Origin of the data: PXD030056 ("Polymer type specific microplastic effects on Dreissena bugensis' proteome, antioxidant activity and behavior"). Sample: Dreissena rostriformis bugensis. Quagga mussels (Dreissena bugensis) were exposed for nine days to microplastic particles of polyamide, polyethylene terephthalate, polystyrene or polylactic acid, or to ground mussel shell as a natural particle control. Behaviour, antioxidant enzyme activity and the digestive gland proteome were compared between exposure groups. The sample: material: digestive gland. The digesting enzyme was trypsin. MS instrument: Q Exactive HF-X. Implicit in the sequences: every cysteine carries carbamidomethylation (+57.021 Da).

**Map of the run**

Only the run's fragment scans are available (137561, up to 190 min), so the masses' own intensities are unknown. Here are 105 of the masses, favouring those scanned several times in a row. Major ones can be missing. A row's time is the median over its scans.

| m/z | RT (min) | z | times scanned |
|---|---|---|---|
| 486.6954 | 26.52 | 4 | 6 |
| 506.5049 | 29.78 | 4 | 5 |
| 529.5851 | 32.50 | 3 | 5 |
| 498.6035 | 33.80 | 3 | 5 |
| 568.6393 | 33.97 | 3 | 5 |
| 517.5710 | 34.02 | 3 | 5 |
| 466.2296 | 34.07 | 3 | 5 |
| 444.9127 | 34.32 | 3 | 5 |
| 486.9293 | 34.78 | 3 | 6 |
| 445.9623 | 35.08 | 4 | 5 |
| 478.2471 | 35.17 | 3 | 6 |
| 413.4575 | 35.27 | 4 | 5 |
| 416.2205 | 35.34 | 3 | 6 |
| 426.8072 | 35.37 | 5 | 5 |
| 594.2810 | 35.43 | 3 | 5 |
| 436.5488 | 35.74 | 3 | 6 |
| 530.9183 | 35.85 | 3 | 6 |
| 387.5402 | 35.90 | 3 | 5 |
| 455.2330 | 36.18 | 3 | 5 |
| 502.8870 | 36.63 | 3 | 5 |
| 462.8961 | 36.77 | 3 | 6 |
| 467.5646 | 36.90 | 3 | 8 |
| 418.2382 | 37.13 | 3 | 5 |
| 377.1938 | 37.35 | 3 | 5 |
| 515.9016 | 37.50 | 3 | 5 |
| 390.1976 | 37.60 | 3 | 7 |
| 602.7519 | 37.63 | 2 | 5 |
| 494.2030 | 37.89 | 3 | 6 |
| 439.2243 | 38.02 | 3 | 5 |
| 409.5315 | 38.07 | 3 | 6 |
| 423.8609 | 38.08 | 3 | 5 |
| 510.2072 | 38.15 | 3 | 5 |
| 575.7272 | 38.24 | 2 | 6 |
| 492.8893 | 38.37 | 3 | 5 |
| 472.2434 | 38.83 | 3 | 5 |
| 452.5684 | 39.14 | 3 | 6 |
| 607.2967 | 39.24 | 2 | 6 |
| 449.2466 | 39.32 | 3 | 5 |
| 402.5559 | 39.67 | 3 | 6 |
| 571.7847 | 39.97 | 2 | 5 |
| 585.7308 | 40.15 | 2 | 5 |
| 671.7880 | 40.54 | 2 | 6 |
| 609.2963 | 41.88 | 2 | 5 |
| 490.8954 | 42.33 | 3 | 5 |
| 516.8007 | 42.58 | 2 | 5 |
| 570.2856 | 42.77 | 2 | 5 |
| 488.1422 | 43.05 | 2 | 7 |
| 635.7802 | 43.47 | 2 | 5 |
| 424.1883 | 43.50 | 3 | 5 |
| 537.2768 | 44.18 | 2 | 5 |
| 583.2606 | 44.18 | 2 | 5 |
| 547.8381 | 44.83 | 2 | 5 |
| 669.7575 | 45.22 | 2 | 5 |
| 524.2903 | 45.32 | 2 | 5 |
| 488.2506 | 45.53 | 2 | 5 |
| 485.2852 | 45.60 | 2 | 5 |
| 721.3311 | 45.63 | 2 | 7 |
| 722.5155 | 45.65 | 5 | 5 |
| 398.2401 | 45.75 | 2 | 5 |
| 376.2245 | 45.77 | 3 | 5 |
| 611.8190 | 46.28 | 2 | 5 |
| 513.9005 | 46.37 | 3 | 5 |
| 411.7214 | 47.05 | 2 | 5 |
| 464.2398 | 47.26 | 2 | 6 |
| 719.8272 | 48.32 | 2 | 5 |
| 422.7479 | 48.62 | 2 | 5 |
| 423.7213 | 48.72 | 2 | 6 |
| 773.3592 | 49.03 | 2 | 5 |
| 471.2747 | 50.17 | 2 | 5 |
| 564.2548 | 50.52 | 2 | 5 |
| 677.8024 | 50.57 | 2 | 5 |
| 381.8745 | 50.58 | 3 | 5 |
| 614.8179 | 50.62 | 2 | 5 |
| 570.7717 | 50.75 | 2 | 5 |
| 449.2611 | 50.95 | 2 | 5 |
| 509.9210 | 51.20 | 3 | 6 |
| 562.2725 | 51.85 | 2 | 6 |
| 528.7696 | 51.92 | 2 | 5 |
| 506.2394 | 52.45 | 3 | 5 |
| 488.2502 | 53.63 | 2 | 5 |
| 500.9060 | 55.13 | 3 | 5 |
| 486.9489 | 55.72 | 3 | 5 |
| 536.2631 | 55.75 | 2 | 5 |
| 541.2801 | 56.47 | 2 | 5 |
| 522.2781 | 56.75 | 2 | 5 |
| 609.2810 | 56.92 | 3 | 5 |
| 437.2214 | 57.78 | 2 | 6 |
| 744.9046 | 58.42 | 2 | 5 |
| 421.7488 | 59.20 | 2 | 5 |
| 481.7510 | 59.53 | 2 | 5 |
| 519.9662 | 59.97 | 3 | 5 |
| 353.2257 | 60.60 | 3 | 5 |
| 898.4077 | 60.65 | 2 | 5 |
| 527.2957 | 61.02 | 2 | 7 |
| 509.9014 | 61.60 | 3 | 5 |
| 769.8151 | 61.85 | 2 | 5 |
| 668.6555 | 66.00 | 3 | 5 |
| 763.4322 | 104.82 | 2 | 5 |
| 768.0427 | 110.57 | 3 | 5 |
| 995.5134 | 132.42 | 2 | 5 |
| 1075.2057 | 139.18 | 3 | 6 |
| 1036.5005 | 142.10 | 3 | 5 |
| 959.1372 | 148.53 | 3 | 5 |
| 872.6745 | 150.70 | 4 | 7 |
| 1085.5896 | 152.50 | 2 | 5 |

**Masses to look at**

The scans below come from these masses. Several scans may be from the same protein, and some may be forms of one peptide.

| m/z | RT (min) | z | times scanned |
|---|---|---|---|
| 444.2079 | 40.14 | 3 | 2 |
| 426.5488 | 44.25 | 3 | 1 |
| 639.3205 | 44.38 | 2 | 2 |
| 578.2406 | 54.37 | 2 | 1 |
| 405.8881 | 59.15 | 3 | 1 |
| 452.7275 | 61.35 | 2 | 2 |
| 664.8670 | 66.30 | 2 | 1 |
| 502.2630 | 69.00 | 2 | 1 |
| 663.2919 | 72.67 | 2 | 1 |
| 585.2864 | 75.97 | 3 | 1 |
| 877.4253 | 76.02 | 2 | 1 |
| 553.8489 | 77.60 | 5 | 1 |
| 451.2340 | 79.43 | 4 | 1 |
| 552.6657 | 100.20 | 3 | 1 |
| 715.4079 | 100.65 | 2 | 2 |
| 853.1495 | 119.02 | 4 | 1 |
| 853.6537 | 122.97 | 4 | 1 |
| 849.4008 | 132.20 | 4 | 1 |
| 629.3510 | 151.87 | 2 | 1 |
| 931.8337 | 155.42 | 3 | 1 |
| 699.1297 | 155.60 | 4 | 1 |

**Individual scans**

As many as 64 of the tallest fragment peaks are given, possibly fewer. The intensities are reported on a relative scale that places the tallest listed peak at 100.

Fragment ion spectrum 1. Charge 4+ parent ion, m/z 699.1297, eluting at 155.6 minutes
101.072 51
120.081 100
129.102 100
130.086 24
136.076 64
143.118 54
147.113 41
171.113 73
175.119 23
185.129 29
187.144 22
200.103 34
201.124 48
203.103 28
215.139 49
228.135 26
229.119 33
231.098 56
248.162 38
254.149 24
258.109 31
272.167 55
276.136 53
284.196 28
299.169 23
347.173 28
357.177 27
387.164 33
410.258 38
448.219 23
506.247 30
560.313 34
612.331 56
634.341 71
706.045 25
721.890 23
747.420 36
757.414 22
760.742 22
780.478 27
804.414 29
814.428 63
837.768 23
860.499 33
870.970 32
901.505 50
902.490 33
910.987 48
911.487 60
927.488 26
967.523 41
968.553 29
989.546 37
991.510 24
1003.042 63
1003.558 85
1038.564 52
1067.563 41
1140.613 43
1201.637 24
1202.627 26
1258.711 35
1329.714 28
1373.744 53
Top hit: VEQIAAIAQELNALQYHDILAVNTR (99%)
Protein: F-actin cross-linking protein (DPMN_090261, A0A9D4KXE1, Dreissena polymorpha)
Fragment annotation: 101.072: immonium Q | 136.076: immonium Y | 175.119: y1 | 201.124: a2 | 229.119: b2 | 284.196: internal-LAV | 299.169: internal-LNA | 357.177: b3 | 560.313: y5 | 612.331: b6 | 721.890: y12++ | 757.414: y13++ | 814.428: y14++ | 870.970: y15++ | 901.505: y8 | 1038.564: y9 | 1201.637: y10 | 1202.627: b22++ | 1329.714: y11

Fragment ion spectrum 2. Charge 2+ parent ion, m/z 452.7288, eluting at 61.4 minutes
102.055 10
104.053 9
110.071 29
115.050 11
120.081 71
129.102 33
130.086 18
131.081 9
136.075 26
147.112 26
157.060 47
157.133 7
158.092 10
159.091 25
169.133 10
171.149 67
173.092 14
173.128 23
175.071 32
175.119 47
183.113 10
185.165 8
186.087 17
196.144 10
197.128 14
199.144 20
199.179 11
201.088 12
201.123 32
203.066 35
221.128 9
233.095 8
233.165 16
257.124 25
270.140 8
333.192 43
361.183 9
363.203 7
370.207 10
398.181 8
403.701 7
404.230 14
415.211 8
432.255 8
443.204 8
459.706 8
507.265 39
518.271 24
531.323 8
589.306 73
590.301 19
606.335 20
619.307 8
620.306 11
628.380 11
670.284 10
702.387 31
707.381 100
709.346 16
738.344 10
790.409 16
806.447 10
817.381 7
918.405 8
Top hit: SDIANAWK (99%)
Protein: F-actin cross-linking protein (DPMN_090261, A0A9D4KXE1, Dreissena polymorpha)
Fragment annotation: 129.102: y1-H2O | 130.086: y1-NH3 | 147.112: y1 | 159.091: immonium W | 175.071: a2 | 203.066: b2 | 257.124: internal-ANA | 333.192: y2 | 370.207: internal-IANA | 404.230: y3 | 443.204: internal-ANAW | 518.271: y4 | 589.306: y5 | 702.387: y6

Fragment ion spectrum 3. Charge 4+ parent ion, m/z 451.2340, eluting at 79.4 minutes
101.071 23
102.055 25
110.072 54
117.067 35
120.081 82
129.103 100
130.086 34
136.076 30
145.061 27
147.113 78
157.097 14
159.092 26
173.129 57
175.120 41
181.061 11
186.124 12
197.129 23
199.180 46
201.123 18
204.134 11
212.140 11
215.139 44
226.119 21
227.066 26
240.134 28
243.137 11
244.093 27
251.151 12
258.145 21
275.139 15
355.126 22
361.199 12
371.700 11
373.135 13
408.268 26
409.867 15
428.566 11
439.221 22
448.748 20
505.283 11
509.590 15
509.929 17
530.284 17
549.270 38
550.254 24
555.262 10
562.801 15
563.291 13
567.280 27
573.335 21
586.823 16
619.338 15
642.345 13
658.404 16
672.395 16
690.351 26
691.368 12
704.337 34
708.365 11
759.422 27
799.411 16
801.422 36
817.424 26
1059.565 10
Top hit: GSLEDQLNKLHQYEK (99%)
Protein: F-actin cross-linking protein (DPMN_090261, A0A9D4KXE1, Dreissena polymorpha)
Fragment annotation: 101.071: immonium Q | 102.055: immonium E | 110.072: immonium H | 117.067: a2 | 129.103: y1-H2O | 130.086: y1-NH3 | 136.076: immonium Y | 145.061: b2 | 147.113: y1 | 240.134: b3-H2O | 258.145: b3 | 275.139: y4-H2O++ | 355.126: internal-EDQ-H2O | 373.135: internal-EDQ | 439.221: y3 | 509.590: b13+++ | 509.929: b13+++ isotope | 530.284: y8++ | 549.270: y4-H2O | 550.254: y4-NH3 | 567.280: y4 | 586.823: y9++ | 642.345: y10-NH3++ | 704.337: y5 | 708.365: y11++ | 799.411: y6-H2O | 817.424: y6 | 1059.565: y8

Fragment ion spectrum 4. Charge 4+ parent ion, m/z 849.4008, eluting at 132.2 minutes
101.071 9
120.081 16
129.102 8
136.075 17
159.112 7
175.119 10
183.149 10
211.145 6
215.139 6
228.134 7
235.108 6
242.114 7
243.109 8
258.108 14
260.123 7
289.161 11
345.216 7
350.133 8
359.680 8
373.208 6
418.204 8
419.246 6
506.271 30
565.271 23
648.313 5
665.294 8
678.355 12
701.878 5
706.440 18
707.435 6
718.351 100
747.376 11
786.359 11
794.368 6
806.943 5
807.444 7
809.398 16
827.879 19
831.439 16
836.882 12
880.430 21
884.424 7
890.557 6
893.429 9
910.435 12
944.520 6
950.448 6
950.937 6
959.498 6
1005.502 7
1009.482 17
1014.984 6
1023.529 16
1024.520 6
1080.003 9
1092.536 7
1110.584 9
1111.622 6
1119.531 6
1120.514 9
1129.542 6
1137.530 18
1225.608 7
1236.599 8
Top hit: SVQQYKPHMDDLETIN(deam)QEVQEAMIFENR with an M+1 precursor (45%) / SVQQYKPHMDDLETINQEVQEAMIFENR with an M+2 precursor (35%) / SVQQYKPHMDDLETINQ(deam)EVQEAMIFENR with an M+1 precursor (10%)
Either deamidation, or the instrument picked a heavier isotope.
Protein: F-actin cross-linking protein (DPMN_090261, A0A9D4KXE1, Dreissena polymorpha)
Fragment annotation (first sequence): 101.071: immonium Q | 120.081: immonium F | 136.075: immonium Y | 159.112: a2 | 175.119: y1 | 215.139: internal-TI | 228.134: internal-VQ | 258.108: internal-QE | 289.161: y2 | 418.204: y3 | 565.271: y4 | 665.294: b11++ | 678.355: y5 | 786.359: b13++ | 809.398: y6 | 827.879: b14-H2O++ | 831.439: b7 | 836.882: b14++ | 880.430: y7 | 884.424: b15-H2O++ | 893.429: b15++ | 950.937: b16++ | 1009.482: y8 | 1119.531: y9-H2O | 1120.514: y9-NH3 | 1137.530: y9 | 1236.599: y10

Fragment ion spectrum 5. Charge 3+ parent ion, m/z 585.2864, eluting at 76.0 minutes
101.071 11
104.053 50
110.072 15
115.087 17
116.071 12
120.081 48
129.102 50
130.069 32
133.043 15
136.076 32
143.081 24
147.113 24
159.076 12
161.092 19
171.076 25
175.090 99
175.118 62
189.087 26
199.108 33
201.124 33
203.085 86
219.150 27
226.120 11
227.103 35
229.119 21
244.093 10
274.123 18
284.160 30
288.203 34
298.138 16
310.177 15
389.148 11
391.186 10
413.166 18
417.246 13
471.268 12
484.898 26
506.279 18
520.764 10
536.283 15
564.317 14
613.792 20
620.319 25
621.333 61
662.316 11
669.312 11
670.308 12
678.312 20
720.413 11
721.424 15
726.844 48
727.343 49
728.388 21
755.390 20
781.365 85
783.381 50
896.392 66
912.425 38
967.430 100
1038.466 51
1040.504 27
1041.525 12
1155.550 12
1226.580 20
Top hit: STLPEADKEYNSIMR (99%)
Protein: F-actin cross-linking protein (DPMN_090261, A0A9D4KXE1, Dreissena polymorpha)
Fragment annotation: 104.053: immonium M | 136.076: immonium Y | 161.092: a2 | 171.076: b2-H2O | 175.118: y1 | 189.087: b2 | 284.160: b3-H2O | 298.138: internal-PEA | 413.166: internal-PEAD | 484.898: y12+++ | 506.279: y4 | 520.764: y8++ | 613.792: y10++ | 620.319: y5 | 669.312: y11-H2O++ | 670.308: internal-PEADKE | 678.312: y11++ | 726.844: y12++ | 727.343: y12++ isotope | 781.365: b14-H2O++ | 783.381: y6 | 912.425: y7 | 1040.504: y8 | 1155.550: y9 | 1226.580: y10
Probable second peptide in the scan: MAADCGFELR (2+), giving 203.085: b2 | 274.123: b3 | 288.203: y2 | 389.148: b4 | 417.246: y3 | 564.317: y4 | 621.333: y5 | 896.392: y7 | 967.430: y8 | 1038.466: y9

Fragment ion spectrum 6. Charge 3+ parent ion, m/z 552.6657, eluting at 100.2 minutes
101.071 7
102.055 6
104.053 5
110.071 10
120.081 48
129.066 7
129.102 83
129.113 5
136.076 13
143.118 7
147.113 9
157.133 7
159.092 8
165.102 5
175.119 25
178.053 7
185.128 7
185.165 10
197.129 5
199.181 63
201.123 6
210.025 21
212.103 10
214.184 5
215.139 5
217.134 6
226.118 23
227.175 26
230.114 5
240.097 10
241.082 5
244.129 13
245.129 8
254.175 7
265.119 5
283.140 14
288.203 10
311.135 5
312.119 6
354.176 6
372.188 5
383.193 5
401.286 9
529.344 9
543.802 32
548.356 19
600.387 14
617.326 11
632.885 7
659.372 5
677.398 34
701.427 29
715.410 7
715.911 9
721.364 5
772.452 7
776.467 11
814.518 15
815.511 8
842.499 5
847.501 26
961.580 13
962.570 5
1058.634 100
Top hit: ILAGDKPFITAQILR (99%)
Protein: F-actin cross-linking protein (DPMN_090261, A0A9D4KXE1, Dreissena polymorpha)
Fragment annotation: 101.071: immonium Q | 120.081: immonium F | 129.066: internal-AG | 129.113: immonium R | 157.133: internal-LA-CO | 175.119: y1 | 185.128: internal-LA | 197.129: internal-IT-H2O | 199.181: a2 | 215.139: internal-IT | 217.134: internal-PF-CO | 227.175: b2 | 244.129: internal-DK | 245.129: internal-PF | 288.203: y2 | 372.188: internal-AGDK | 401.286: y3 | 529.344: y4 | 600.387: y5 | 677.398: b7-H2O | 701.427: y6 | 715.410: y13++ | 715.911: y13++ isotope | 814.518: y7 | 961.580: y8 | 1058.634: y9

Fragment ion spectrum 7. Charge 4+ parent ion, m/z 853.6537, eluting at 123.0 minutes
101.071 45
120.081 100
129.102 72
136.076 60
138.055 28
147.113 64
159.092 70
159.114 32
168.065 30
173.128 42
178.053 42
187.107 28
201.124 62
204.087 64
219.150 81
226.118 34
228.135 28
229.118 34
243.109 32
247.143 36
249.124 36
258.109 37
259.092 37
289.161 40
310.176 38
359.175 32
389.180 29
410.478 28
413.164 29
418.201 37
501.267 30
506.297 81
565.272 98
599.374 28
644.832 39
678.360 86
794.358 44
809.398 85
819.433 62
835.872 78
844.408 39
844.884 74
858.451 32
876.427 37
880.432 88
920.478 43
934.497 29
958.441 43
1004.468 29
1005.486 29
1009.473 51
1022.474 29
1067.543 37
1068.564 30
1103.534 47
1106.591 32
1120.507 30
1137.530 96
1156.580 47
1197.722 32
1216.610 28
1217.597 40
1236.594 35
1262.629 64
Top hit: SVQQYKPHM(ox)DDLETINQEVQEAMIFENR with an M+3 precursor (80%) / SVQQYKP(ox)HMDDLETINQEVQEAMIFENR with an M+3 precursor (10%) / SVQQYKPH(ox)MDDLETINQEVQEAMIFENR with an M+3 precursor (10%)
Localization is not certain.
Protein: F-actin cross-linking protein (DPMN_090261, A0A9D4KXE1, Dreissena polymorpha)
Fragment annotation (first sequence): 101.071: immonium Q | 120.081: immonium F | 136.076: immonium Y | 159.114: a2 | 187.107: b2 | 289.161: y2 | 418.201: y3 | 565.272: y4 | 678.360: y5 | 794.358: b13++ | 809.398: y6 | 835.872: b14-H2O++ | 844.884: b14++ | 880.432: y7 | 958.441: b16++ | 1009.473: y8 | 1022.474: b17++ | 1120.507: y9-NH3 | 1137.530: y9 | 1236.594: y10

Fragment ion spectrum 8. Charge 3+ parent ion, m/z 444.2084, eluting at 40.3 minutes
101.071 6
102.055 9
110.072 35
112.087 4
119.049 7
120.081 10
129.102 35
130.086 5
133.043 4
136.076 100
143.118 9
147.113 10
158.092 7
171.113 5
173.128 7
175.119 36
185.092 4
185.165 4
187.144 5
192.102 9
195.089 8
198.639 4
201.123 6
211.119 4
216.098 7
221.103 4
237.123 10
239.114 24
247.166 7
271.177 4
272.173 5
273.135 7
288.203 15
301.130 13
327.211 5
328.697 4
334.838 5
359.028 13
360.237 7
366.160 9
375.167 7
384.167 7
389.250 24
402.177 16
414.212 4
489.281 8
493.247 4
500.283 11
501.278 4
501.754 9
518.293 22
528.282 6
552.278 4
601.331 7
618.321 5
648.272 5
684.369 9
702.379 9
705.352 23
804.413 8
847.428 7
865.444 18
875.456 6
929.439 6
Top hit: YTHYTM(ox)ETLR (98%)
Protein: F-actin cross-linking protein (DPMN_090261, A0A9D4KXE1, Dreissena polymorpha)
Fragment annotation: 102.055: immonium E | 110.072: immonium H | 112.087: immonium R-NH3 | 136.076: immonium Y | 158.092: y1-NH3 | 175.119: y1 | 211.119: internal-TH-CO | 221.103: internal-TH-H2O | 237.123: a2 | 239.114: internal-TH | 271.177: y2-NH3 | 273.135: internal-HY-CO | 288.203: y2 | 301.130: internal-HY | 384.167: b3-H2O | 389.250: y3 | 402.177: b3 | 500.283: y4-H2O | 518.293: y4 | 601.331: y5-CH4SO | 648.272: b5-H2O | 702.379: y6-CH4SO | 865.444: y7-CH4SO | 929.439: y7

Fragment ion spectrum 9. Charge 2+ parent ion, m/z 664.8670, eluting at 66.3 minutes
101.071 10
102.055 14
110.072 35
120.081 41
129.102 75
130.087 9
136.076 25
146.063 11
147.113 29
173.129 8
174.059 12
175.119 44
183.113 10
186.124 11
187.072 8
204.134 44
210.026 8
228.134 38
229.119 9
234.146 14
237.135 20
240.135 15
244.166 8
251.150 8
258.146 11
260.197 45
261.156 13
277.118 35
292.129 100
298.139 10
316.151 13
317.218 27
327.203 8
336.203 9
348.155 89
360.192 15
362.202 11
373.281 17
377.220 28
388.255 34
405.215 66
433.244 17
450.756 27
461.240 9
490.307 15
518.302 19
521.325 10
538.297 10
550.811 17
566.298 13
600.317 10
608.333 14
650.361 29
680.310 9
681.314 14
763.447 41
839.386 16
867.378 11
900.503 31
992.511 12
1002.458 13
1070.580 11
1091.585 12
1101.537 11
Top hit: IDSLHLEFAKR (99%)
Protein: F-actin cross-linking protein (DPMN_090261, A0A9D4KXE1, Dreissena polymorpha)
Fragment annotation: 102.055: immonium E | 110.072: immonium H | 120.081: immonium F | 175.119: y1 | 229.119: b2 | 298.139: b3-H2O | 316.151: b3 | 348.155: internal-EFA | 450.756: y7++ | 461.240: internal-LEFA | 521.325: y4 | 538.297: a5 | 550.811: y9++ | 566.298: b5 | 608.333: y10++ | 650.361: y5 | 763.447: y6 | 900.503: y7
Probable second peptide in the scan: INVYYNEATGGK (2+), giving 147.113: y1 | 204.134: y2 | 228.134: b2 | 261.156: y3 | 327.203: b3 | 362.202: y4 | 433.244: y5 | 839.386: y8 | 1002.458: y9

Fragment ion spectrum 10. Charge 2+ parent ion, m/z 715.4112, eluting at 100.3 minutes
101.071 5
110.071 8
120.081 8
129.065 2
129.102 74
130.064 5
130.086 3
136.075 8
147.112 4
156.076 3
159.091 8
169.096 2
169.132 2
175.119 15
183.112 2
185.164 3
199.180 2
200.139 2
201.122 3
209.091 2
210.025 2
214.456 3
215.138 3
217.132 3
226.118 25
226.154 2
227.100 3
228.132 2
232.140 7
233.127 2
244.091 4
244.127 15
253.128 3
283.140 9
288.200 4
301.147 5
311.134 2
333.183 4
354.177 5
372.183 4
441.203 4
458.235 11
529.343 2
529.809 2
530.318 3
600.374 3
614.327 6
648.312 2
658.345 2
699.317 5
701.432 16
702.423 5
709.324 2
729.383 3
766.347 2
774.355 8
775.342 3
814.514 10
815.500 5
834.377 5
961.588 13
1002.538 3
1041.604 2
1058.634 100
Relative to scan 6, this peptide measures about 226.17 Da lighter. Recurring here: that scan's y1, y2, y4, y5, y6, y7, y8 and y9.
Top hit: AGDKPFITAQILR (99%)
Protein: F-actin cross-linking protein (DPMN_090261, A0A9D4KXE1, Dreissena polymorpha)
Fragment annotation: 101.071: a2 | 120.081: immonium F | 129.065: b2 | 175.119: y1 | 215.138: internal-IT | 226.154: internal-KP | 244.091: b3 | 244.127: internal-DK | 288.200: y2 | 301.147: internal-GDK | 354.177: b4-H2O | 372.183: b4 | 529.343: y4 | 600.374: y5 | 701.432: y6 | 729.383: b7 | 814.514: y7 | 961.588: y8 | 1041.604: y9-NH3 | 1058.634: y9

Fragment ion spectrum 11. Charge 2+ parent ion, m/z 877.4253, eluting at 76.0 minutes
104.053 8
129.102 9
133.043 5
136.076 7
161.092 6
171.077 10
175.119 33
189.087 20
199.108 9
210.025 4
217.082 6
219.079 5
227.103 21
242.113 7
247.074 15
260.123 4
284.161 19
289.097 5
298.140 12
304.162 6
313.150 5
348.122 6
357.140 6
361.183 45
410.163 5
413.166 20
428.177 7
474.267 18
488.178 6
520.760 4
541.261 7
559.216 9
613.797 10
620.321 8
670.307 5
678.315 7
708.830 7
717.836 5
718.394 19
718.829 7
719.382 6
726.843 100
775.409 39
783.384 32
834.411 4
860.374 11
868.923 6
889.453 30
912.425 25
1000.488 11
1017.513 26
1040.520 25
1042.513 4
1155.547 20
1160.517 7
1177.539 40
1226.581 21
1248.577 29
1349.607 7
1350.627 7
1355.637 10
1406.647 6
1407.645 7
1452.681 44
Same neutral mass as scan 5, in a different charge state and at about the same time. Recurring here: scan 5's y7, y8, y8++, y9, y10, y10++, y11++ and y12++.
Top hit: STLPEADKEYNSIMR (99%)
Protein: F-actin cross-linking protein (DPMN_090261, A0A9D4KXE1, Dreissena polymorpha)
Fragment annotation: 104.053: immonium M | 136.076: immonium Y | 161.092: a2 | 171.077: b2-H2O | 175.119: y1 | 189.087: b2 | 199.108: internal-PE-CO | 227.103: internal-PE | 284.161: b3-H2O | 298.140: internal-PEA | 413.166: internal-PEAD | 520.760: y8++ | 541.261: internal-PEADK | 613.797: y10++ | 620.321: y5 | 670.307: internal-PEADKE | 678.315: y11++ | 717.836: y12-H2O++ | 726.843: y12++ | 783.384: y6 | 912.425: y7 | 1040.520: y8 | 1155.547: y9 | 1226.581: y10 | 1248.577: b11 | 1355.637: y11 | 1452.681: y12

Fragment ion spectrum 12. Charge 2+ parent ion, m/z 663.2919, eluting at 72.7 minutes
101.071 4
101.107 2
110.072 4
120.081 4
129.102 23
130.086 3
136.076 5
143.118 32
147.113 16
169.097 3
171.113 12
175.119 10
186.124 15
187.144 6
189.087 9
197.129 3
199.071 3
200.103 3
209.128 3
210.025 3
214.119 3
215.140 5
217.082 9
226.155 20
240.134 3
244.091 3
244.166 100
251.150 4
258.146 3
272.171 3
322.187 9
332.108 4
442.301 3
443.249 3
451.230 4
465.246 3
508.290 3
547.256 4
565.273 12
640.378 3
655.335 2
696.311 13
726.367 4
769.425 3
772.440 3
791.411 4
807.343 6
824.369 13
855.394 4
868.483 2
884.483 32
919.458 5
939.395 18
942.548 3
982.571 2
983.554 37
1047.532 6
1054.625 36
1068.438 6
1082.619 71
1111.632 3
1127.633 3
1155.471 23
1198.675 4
Top hit: GISEDQMNEFR (99%)
Protein: F-actin cross-linking protein (DPMN_090261, A0A9D4KXE1, Dreissena polymorpha)
Fragment annotation: 101.071: immonium Q | 120.081: immonium F | 143.118: a2 | 171.113: b2 | 175.119: y1 | 240.134: b3-H2O | 258.146: b3 | 322.187: y2 | 332.108: internal-SED | 451.230: y3 | 547.256: y4-H2O | 565.273: y4 | 696.311: y5 | 807.343: y6-NH3 | 824.369: y6 | 939.395: y7 | 1068.438: y8 | 1155.471: y9

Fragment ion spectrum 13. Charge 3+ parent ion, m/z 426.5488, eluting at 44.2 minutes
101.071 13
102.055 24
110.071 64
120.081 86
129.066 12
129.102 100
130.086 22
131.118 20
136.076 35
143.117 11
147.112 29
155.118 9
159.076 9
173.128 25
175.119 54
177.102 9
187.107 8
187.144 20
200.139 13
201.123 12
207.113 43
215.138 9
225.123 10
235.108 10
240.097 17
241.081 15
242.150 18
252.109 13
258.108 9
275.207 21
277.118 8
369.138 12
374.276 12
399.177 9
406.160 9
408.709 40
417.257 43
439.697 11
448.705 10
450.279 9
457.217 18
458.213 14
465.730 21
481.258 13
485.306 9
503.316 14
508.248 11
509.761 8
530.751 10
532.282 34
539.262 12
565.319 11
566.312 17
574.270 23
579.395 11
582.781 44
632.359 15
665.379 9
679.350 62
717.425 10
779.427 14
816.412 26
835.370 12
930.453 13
Top hit: LSFNHFDKNR (99%)
Protein: F-actin cross-linking protein (DPMN_090261, A0A9D4KXE1, Dreissena polymorpha)
Fragment annotation: 110.071: immonium H | 120.081: immonium F | 173.128: a2 | 175.119: y1 | 201.123: b2 | 207.113: internal-SF-CO | 235.108: internal-SF | 252.109: internal-NH | 399.177: internal-FNH | 408.709: y6++ | 417.257: y3 | 457.217: y7-NH3++ | 465.730: y7++ | 530.751: y8-NH3++ | 532.282: y4 | 539.262: y8++ | 574.270: y9-NH3++ | 582.781: y9++ | 679.350: y5 | 816.412: y6 | 930.453: y7

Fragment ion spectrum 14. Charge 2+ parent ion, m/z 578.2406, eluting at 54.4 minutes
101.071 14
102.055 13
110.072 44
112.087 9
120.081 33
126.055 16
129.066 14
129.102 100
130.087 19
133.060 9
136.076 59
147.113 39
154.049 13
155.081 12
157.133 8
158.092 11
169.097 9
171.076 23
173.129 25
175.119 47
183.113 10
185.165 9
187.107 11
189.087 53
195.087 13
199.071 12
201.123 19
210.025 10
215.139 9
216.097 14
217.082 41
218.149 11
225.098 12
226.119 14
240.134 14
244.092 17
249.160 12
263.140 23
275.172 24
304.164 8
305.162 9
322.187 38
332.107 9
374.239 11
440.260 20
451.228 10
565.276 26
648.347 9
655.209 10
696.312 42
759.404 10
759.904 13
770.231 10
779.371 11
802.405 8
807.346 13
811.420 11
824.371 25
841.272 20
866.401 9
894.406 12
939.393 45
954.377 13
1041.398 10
Relative to scan 12, the neutral mass is about 170.10 Da lighter. Recurring here: that scan's y1, y2, y3, y4, y5, y6 and y7.
Top hit: SEDQMNEFR (99%)
Protein: F-actin cross-linking protein (DPMN_090261, A0A9D4KXE1, Dreissena polymorpha)
Fragment annotation: 101.071: immonium Q | 102.055: immonium E | 112.087: immonium R-NH3 | 120.081: immonium F | 158.092: y1-NH3 | 175.119: y1 | 189.087: a2 | 199.071: b2-H2O | 217.082: b2 | 305.162: y2-NH3 | 322.187: y2 | 332.107: b3 | 451.228: y3 | 565.276: y4 | 696.312: y5 | 807.346: y6-NH3 | 824.371: y6 | 939.393: y7

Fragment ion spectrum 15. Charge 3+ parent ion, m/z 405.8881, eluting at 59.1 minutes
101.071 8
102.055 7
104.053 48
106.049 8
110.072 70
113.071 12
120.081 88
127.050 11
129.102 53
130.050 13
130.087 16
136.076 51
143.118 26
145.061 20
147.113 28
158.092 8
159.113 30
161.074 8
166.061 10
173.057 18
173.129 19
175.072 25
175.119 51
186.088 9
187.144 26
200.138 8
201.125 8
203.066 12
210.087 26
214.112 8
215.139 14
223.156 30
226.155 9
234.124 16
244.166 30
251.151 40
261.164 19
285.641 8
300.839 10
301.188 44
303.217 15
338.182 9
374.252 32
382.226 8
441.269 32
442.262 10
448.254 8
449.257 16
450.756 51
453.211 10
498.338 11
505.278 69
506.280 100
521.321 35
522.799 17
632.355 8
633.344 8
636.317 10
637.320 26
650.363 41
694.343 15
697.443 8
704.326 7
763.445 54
Compared with scan 9, the neutral mass is about 113.08 Da lighter. The peaks in common include scan 9's y1, y4, y5, y6 and y7++. Moved by the same mass: scan 9's b5 to 453.211 (b4 here).
Top hit: DSLHLEFAKR (99%)
Protein: F-actin cross-linking protein (DPMN_090261, A0A9D4KXE1, Dreissena polymorpha)
Fragment annotation: 102.055: immonium E | 110.072: immonium H | 120.081: immonium F | 158.092: y1-NH3 | 175.072: a2 | 175.119: y1 | 203.066: b2 | 261.164: y4++ | 300.839: y7+++ | 303.217: y2 | 338.182: internal-SLH | 374.252: y3 | 382.226: y6++ | 450.756: y7++ | 453.211: b4 | 521.321: y4 | 632.355: y5-H2O | 650.363: y5 | 763.445: y6

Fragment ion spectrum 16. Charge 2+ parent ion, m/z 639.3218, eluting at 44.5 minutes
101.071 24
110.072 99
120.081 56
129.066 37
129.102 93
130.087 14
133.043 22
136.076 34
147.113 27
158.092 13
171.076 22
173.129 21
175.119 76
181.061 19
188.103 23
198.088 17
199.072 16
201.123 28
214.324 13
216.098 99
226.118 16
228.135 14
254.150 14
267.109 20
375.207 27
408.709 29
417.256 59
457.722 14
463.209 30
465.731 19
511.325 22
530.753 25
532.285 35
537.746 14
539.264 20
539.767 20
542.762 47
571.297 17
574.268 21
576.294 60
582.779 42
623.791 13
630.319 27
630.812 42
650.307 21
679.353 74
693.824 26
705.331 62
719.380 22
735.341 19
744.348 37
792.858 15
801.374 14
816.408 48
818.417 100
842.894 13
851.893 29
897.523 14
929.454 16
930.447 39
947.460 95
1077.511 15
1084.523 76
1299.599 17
Same neutral mass as scan 13, in a different charge state and at about the same time. Shared peaks include scan 13's y4, y5, y6, y6++, y7, y7++, y8++ and y9++.
Top hit: LSFNHFDKNR (99%)
Protein: F-actin cross-linking protein (DPMN_090261, A0A9D4KXE1, Dreissena polymorpha)
Fragment annotation: 110.072: immonium H | 120.081: immonium F | 158.092: y1-NH3 | 173.129: a2 | 175.119: y1 | 201.123: b2 | 408.709: y6++ | 417.256: y3 | 465.731: y7++ | 530.753: y8-NH3++ | 532.285: y4 | 539.264: y8++ | 539.767: y8++ isotope | 574.268: y9-NH3++ | 582.779: y9++ | 630.319: parent-H2O++ | 630.812: parent-NH3++ | 679.353: y5 | 816.408: y6 | 930.447: y7 | 1077.511: y8

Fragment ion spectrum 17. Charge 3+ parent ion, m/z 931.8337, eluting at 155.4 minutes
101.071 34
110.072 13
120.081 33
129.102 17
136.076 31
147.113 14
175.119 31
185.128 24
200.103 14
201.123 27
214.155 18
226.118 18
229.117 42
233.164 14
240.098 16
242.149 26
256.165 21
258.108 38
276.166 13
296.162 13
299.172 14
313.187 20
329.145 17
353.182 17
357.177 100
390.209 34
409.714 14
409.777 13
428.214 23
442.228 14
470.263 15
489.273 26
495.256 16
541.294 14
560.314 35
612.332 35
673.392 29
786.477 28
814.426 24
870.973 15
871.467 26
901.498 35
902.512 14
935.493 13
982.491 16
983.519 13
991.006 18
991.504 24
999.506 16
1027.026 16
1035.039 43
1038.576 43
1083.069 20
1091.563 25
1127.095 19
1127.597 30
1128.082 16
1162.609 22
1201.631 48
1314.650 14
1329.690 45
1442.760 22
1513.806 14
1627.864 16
Same neutral mass as scan 1, at another charge and at about the same time. The peaks in common include scan 1's y1, y5, y8, y9, y10, y11, y14++ and y15++.
Top hit: VEQIAAIAQELNALQYHDILAVNTR (99%)
Protein: F-actin cross-linking protein (DPMN_090261, A0A9D4KXE1, Dreissena polymorpha)
Fragment annotation: 101.071: immonium Q | 110.072: immonium H | 136.076: immonium Y | 175.119: y1 | 185.128: internal-IA | 200.103: internal-AQ | 201.123: a2 | 214.155: internal-QI-CO | 229.117: b2 | 240.098: internal-EQ-H2O | 242.149: internal-QI | 256.165: internal-IAA | 258.108: internal-EQ | 276.166: y2 | 299.172: internal-LNA | 313.187: internal-QIA | 329.145: internal-AQE | 357.177: b3 | 390.209: y3 | 428.214: internal-ELNA | 442.228: internal-EQIA | 470.263: b4 | 489.273: y4 | 541.294: b5 | 560.314: y5 | 612.332: b6 | 673.392: y6 | 786.477: y7 | 814.426: y14++ | 870.973: y15++ | 901.498: y8 | 935.493: y16++ | 991.006: y17-NH3++ | 991.504: y17-NH3++ isotope | 999.506: y17++ | 1035.039: y18++ | 1038.576: y9 | 1083.069: y19-NH3++ | 1091.563: y19++ | 1127.095: y20++ | 1127.597: y20++ isotope | 1162.609: y21++ | 1201.631: y10 | 1329.690: y11 | 1442.760: y12 | 1513.806: y13 | 1627.864: y14

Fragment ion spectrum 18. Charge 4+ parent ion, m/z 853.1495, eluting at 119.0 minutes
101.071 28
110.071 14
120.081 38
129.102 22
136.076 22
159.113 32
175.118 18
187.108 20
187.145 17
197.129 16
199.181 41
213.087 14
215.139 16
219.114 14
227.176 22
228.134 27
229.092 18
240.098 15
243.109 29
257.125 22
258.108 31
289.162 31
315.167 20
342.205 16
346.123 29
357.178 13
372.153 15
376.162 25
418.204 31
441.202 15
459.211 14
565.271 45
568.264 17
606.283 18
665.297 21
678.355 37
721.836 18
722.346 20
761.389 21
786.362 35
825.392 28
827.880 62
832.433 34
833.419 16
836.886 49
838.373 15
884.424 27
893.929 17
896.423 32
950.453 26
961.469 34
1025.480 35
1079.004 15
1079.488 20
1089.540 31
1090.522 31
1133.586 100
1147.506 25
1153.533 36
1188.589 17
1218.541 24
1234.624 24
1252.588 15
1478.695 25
Top hit: SVQQYKPHMDDLETINQEVQEAM(ox)IFENR with an M+1 precursor (85%) / SVQQYKPHMDDLETINQ(deam)EVQEAM(ox)IFENR (5%) / SVQQYKPHMDDLETIN(deam)QEVQEAM(ox)IFENR (5%)
Either deamidation, or the instrument picked a heavier isotope.
Protein: F-actin cross-linking protein (DPMN_090261, A0A9D4KXE1, Dreissena polymorpha)
Fragment annotation (first sequence): 101.071: immonium Q | 110.071: immonium H | 120.081: immonium F | 136.076: immonium Y | 159.113: a2 | 175.118: y1 | 187.108: b2 | 187.145: internal-TI-CO | 197.129: internal-TI-H2O | 215.139: internal-TI | 228.134: internal-VQ | 240.098: internal-QE-H2O | 243.109: internal-NQ | 257.125: internal-QQ | 258.108: internal-QE | 289.162: y2 | 315.167: b3 | 357.178: internal-QEV | 372.153: internal-NQE | 418.204: y3 | 459.211: internal-DLET | 565.271: y4 | 568.264: y9-H2O++ | 606.283: b5 | 665.297: b11++ | 678.355: y5 | 721.836: b12++ | 761.389: y6-CH4SO | 786.362: b13++ | 825.392: y6 | 827.880: b14-H2O++ | 832.433: y7-CH4SO | 836.886: b14++ | 884.424: b15-H2O++ | 896.423: y7 | 950.453: b16++ | 961.469: y8-CH4SO | 1025.480: y8 | 1079.004: b18++ | 1153.533: y9 | 1252.588: y10

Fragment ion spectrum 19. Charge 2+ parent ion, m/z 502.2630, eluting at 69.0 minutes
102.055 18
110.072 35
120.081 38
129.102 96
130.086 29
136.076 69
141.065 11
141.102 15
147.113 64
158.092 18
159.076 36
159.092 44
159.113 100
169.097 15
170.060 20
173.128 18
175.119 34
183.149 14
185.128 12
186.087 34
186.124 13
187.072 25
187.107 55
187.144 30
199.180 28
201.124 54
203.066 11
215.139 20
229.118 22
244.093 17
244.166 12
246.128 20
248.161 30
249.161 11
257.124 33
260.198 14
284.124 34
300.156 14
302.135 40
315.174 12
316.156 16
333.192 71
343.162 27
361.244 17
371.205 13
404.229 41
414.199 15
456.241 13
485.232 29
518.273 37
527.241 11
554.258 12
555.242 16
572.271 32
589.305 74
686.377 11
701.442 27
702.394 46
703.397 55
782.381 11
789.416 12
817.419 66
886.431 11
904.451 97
Relative to scan 2, this peptide measures about 99.07 Da heavier. Shared peaks include that scan's y1, y2, y3, y4, y5 and y6. Shifted by that mass: scan 2's b2 to 302.135 (b3 here).
Top hit: VSDIANAWK (99%)
Protein: F-actin cross-linking protein (DPMN_090261, A0A9D4KXE1, Dreissena polymorpha)
Fragment annotation: 129.102: y1-H2O | 130.086: y1-NH3 | 147.113: y1 | 158.092: internal-AN-CO | 159.092: immonium W | 159.113: a2 | 169.097: b2-H2O | 185.128: internal-IA | 186.087: internal-AN | 187.107: b2 | 201.124: internal-DI-CO | 203.066: internal-SD | 229.118: internal-DI | 257.124: internal-ANA | 284.124: b3-H2O | 300.156: internal-DIA | 302.135: b3 | 333.192: y2 | 404.229: y3 | 414.199: internal-DIAN | 518.273: y4 | 589.305: y5 | 702.394: y6 | 817.419: y7 | 904.451: y8

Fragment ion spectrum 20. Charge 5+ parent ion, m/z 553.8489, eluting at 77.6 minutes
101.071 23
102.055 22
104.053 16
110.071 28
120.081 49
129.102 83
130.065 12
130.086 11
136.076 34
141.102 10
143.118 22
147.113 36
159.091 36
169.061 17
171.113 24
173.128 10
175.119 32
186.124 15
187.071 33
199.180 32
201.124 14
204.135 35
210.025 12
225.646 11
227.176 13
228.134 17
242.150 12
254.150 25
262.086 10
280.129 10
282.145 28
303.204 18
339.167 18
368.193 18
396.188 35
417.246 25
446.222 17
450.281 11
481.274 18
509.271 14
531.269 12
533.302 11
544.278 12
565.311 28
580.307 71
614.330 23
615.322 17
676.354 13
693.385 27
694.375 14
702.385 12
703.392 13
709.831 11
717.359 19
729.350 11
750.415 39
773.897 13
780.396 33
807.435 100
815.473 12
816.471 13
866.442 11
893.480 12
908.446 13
Top hit: CEIHEDWAEGKEEMLQSQDFKR (35%) / another sequence or form (65%)
Protein: F-actin cross-linking protein (DPMN_090261, A0A9D4KXE1, Dreissena polymorpha), if the peptide is right
Fragment annotation: 101.071: immonium Q | 102.055: immonium E | 104.053: immonium M | 110.071: immonium H | 120.081: immonium F | 159.091: immonium W | 175.119: y1 | 225.646: y3++ | 262.086: a2 | 446.222: y7-NH3++ | 450.281: y3 | 565.311: y4 | 676.354: y5-NH3 | 780.396: y6 | 908.446: y7
Probable second peptide in the scan: EGLGGIYNVGK (2+), giving 147.113: y1 | 187.071: b2 | 204.135: y2 | 303.204: y3 | 417.246: y4 | 580.307: y5 | 750.415: y7 | 807.435: y8

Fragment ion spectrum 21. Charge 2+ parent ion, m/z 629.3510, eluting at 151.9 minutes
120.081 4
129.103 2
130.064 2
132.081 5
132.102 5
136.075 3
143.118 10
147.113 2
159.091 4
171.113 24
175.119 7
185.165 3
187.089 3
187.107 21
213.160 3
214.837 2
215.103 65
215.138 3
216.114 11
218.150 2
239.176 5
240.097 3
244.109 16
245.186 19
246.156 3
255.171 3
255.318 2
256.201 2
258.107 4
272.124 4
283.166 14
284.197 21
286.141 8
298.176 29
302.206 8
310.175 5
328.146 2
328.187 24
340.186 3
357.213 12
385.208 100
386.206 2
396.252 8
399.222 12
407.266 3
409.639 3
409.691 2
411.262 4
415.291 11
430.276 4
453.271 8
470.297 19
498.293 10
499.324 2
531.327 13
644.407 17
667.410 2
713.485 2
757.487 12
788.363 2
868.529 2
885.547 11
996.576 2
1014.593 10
Top hit: GWEQLLTAIAR (99%)
Protein: F-actin cross-linking protein (DPMN_090261, A0A9D4KXE1, Dreissena polymorpha)
Fragment annotation: 159.091: immonium W | 175.119: y1 | 216.114: a2 | 244.109: b2 | 246.156: y2 | 430.276: y4 | 531.327: y5 | 644.407: y6 | 757.487: y7 | 868.529: y8-NH3 | 885.547: y8 | 996.576: y9-H2O | 1014.593: y9

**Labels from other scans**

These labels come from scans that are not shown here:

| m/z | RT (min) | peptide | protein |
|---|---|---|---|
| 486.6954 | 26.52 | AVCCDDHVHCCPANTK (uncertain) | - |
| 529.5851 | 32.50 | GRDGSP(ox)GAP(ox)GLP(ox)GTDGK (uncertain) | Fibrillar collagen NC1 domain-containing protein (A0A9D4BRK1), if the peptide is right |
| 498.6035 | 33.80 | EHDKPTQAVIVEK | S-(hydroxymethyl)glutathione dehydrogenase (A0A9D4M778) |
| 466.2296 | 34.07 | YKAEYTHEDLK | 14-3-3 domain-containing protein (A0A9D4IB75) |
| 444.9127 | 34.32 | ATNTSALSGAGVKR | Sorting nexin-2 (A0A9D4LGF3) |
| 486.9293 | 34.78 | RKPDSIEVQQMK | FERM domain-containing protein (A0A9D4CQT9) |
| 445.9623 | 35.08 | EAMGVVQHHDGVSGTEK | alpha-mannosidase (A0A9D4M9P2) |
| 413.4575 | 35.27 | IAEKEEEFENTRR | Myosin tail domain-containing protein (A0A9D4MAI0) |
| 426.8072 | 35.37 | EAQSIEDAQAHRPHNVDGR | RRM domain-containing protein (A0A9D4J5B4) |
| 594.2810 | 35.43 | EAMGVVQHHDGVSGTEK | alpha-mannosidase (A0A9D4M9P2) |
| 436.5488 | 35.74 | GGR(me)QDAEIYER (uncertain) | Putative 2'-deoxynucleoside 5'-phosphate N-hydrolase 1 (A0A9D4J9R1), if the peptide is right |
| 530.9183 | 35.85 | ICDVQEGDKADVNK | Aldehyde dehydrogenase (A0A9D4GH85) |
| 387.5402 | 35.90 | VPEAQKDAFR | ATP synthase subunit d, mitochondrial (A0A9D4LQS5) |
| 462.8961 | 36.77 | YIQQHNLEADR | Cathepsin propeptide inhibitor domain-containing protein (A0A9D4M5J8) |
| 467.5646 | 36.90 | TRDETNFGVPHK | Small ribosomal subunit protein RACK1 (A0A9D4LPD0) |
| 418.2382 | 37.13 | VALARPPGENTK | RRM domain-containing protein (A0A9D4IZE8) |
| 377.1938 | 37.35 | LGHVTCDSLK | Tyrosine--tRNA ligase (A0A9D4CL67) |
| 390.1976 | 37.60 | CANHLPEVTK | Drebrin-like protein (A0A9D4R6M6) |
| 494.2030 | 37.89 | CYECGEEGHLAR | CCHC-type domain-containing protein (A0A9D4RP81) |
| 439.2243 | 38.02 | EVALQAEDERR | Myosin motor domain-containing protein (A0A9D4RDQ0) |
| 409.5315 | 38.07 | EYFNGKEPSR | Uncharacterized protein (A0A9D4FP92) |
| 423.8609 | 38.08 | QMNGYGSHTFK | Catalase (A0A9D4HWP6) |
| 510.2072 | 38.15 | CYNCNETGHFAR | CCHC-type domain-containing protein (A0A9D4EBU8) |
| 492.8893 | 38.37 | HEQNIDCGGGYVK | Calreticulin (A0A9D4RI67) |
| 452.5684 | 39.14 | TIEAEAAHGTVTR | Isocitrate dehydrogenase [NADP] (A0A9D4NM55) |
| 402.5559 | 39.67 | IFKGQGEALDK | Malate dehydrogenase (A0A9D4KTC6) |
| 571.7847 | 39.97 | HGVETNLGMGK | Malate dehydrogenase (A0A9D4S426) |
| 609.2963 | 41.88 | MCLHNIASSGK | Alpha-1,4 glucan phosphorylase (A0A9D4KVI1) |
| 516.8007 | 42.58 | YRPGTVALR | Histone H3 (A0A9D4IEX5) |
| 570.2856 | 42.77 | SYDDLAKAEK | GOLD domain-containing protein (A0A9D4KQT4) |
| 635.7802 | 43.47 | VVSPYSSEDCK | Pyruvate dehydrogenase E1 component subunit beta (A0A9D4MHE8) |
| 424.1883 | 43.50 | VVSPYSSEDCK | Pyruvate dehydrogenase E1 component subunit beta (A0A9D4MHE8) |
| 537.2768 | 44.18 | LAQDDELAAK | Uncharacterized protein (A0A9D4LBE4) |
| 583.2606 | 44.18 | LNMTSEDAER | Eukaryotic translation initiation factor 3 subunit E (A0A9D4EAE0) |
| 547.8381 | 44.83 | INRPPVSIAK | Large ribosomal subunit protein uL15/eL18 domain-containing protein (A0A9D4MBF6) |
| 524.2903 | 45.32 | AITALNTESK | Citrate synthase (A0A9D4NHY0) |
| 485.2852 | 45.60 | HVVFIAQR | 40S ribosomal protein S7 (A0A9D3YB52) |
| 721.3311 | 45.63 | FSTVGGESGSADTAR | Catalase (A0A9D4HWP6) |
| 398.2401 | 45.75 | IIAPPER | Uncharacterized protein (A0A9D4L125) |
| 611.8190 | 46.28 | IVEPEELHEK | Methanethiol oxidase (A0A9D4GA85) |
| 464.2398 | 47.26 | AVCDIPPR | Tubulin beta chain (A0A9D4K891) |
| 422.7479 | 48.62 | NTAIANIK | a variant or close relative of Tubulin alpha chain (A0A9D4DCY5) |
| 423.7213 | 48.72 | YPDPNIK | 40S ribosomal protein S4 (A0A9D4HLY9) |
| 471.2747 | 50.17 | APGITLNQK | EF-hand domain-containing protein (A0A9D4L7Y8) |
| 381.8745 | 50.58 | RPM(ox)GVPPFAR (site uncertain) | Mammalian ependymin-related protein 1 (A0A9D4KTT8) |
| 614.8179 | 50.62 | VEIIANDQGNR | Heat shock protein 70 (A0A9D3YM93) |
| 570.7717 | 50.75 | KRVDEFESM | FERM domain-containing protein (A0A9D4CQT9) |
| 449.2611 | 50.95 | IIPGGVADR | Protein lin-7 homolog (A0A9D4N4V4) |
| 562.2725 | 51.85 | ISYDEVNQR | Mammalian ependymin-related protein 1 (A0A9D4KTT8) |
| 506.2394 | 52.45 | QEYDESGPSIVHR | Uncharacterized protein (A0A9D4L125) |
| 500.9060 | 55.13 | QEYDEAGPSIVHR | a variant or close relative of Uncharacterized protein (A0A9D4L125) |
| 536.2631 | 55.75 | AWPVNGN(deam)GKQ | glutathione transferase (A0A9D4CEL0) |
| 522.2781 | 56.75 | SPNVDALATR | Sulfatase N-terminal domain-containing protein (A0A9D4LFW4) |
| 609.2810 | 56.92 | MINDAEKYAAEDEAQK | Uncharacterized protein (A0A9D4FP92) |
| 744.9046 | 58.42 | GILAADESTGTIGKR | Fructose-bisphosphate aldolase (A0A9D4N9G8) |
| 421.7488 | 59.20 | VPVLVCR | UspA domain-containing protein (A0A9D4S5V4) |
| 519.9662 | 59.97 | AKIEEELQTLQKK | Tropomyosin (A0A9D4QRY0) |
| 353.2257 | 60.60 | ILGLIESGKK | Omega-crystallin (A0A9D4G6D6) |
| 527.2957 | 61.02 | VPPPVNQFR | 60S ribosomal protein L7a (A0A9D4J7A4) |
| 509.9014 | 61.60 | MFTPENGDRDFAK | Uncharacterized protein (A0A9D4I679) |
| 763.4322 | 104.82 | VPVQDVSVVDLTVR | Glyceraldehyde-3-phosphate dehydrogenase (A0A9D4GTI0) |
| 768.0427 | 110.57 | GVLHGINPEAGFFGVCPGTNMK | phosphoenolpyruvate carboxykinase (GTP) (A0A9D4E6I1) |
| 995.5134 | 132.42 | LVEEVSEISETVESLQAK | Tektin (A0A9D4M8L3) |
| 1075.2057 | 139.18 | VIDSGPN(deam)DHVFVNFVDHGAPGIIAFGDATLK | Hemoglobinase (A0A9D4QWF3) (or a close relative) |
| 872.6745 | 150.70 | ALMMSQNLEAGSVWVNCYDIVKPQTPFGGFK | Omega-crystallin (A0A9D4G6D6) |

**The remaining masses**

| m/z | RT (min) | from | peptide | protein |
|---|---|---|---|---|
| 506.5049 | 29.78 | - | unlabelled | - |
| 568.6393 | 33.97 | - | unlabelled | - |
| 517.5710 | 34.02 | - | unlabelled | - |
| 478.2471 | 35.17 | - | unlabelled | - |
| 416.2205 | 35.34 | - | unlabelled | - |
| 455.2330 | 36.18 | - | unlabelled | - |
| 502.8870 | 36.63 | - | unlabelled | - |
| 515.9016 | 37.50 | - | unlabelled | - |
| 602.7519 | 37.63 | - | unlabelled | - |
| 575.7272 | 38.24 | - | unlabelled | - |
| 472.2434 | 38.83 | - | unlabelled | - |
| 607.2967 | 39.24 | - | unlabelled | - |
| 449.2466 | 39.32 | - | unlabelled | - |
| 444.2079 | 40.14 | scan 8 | YTHYTM(ox)ETLR | F-actin cross-linking protein (A0A9D4KXE1) |
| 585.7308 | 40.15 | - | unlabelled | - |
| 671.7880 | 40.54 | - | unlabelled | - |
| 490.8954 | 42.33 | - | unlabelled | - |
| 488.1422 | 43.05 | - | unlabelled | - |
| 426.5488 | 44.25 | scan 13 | LSFNHFDKNR | F-actin cross-linking protein (A0A9D4KXE1) |
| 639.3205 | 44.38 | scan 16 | LSFNHFDKNR | F-actin cross-linking protein (A0A9D4KXE1) |
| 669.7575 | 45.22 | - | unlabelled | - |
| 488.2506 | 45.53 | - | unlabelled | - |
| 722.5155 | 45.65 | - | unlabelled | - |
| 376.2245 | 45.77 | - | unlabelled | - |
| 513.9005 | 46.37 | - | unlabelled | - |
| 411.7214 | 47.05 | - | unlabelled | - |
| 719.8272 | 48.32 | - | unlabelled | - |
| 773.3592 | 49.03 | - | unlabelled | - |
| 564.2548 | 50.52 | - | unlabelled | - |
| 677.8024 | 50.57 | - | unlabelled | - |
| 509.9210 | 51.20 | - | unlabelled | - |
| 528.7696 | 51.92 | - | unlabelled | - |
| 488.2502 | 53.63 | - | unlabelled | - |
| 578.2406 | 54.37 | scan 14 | SEDQMNEFR | F-actin cross-linking protein (A0A9D4KXE1) |
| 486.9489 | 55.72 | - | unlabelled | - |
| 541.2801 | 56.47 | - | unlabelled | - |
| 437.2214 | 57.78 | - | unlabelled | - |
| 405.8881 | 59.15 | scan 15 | DSLHLEFAKR | F-actin cross-linking protein (A0A9D4KXE1) |
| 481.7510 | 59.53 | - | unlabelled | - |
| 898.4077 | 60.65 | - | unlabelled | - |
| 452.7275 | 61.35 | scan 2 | SDIANAWK | F-actin cross-linking protein (A0A9D4KXE1) |
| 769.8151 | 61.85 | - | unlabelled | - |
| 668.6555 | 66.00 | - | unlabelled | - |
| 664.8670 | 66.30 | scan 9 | IDSLHLEFAKR | F-actin cross-linking protein (A0A9D4KXE1) |
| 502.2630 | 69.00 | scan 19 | VSDIANAWK | F-actin cross-linking protein (A0A9D4KXE1) |
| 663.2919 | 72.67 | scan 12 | GISEDQMNEFR | F-actin cross-linking protein (A0A9D4KXE1) |
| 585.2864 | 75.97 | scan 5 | STLPEADKEYNSIMR | F-actin cross-linking protein (A0A9D4KXE1) |
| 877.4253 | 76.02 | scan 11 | STLPEADKEYNSIMR | F-actin cross-linking protein (A0A9D4KXE1) |
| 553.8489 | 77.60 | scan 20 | CEIHEDWAEGKEEMLQSQDFKR (only a guess) | F-actin cross-linking protein (A0A9D4KXE1), if the peptide is right |
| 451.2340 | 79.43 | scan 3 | GSLEDQLNKLHQYEK | F-actin cross-linking protein (A0A9D4KXE1) |
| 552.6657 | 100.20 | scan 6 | ILAGDKPFITAQILR | F-actin cross-linking protein (A0A9D4KXE1) |
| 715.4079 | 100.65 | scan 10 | AGDKPFITAQILR | F-actin cross-linking protein (A0A9D4KXE1) |
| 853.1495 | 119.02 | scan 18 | SVQQYKPHMDDLETINQEVQEAM(ox)IFENR with an M+1 precursor | F-actin cross-linking protein (A0A9D4KXE1) |
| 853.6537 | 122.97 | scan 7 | SVQQYKPHM(ox)DDLETINQEVQEAMIFENR with an M+3 precursor (site uncertain) | F-actin cross-linking protein (A0A9D4KXE1) |
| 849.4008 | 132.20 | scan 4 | SVQQYKPHMDDLETIN(deam)QEVQEAMIFENR with an M+1 precursor (uncertain) | F-actin cross-linking protein (A0A9D4KXE1) |
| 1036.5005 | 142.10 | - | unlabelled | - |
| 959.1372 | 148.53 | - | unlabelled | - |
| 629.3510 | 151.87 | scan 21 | GWEQLLTAIAR | F-actin cross-linking protein (A0A9D4KXE1) |
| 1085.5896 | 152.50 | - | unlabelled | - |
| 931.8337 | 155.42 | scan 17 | VEQIAAIAQELNALQYHDILAVNTR | F-actin cross-linking protein (A0A9D4KXE1) |
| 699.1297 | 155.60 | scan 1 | VEQIAAIAQELNALQYHDILAVNTR | F-actin cross-linking protein (A0A9D4KXE1) |

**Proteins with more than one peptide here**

- Scans 1, 2, 3, 4, 5, 6, 7, 8, 9, 10, 11, 12, 13, 14, 15, 16, 17, 18, 19 and 21: 15 peptides of F-actin cross-linking protein (DPMN_090261, A0A9D4KXE1, Dreissena polymorpha). These scans cover residues 360-368, 450-474, 506-516, 555-569, 660-712, 714-724, 740-760 and 833-847 of its 927 residues. Scan 20 may belong here too.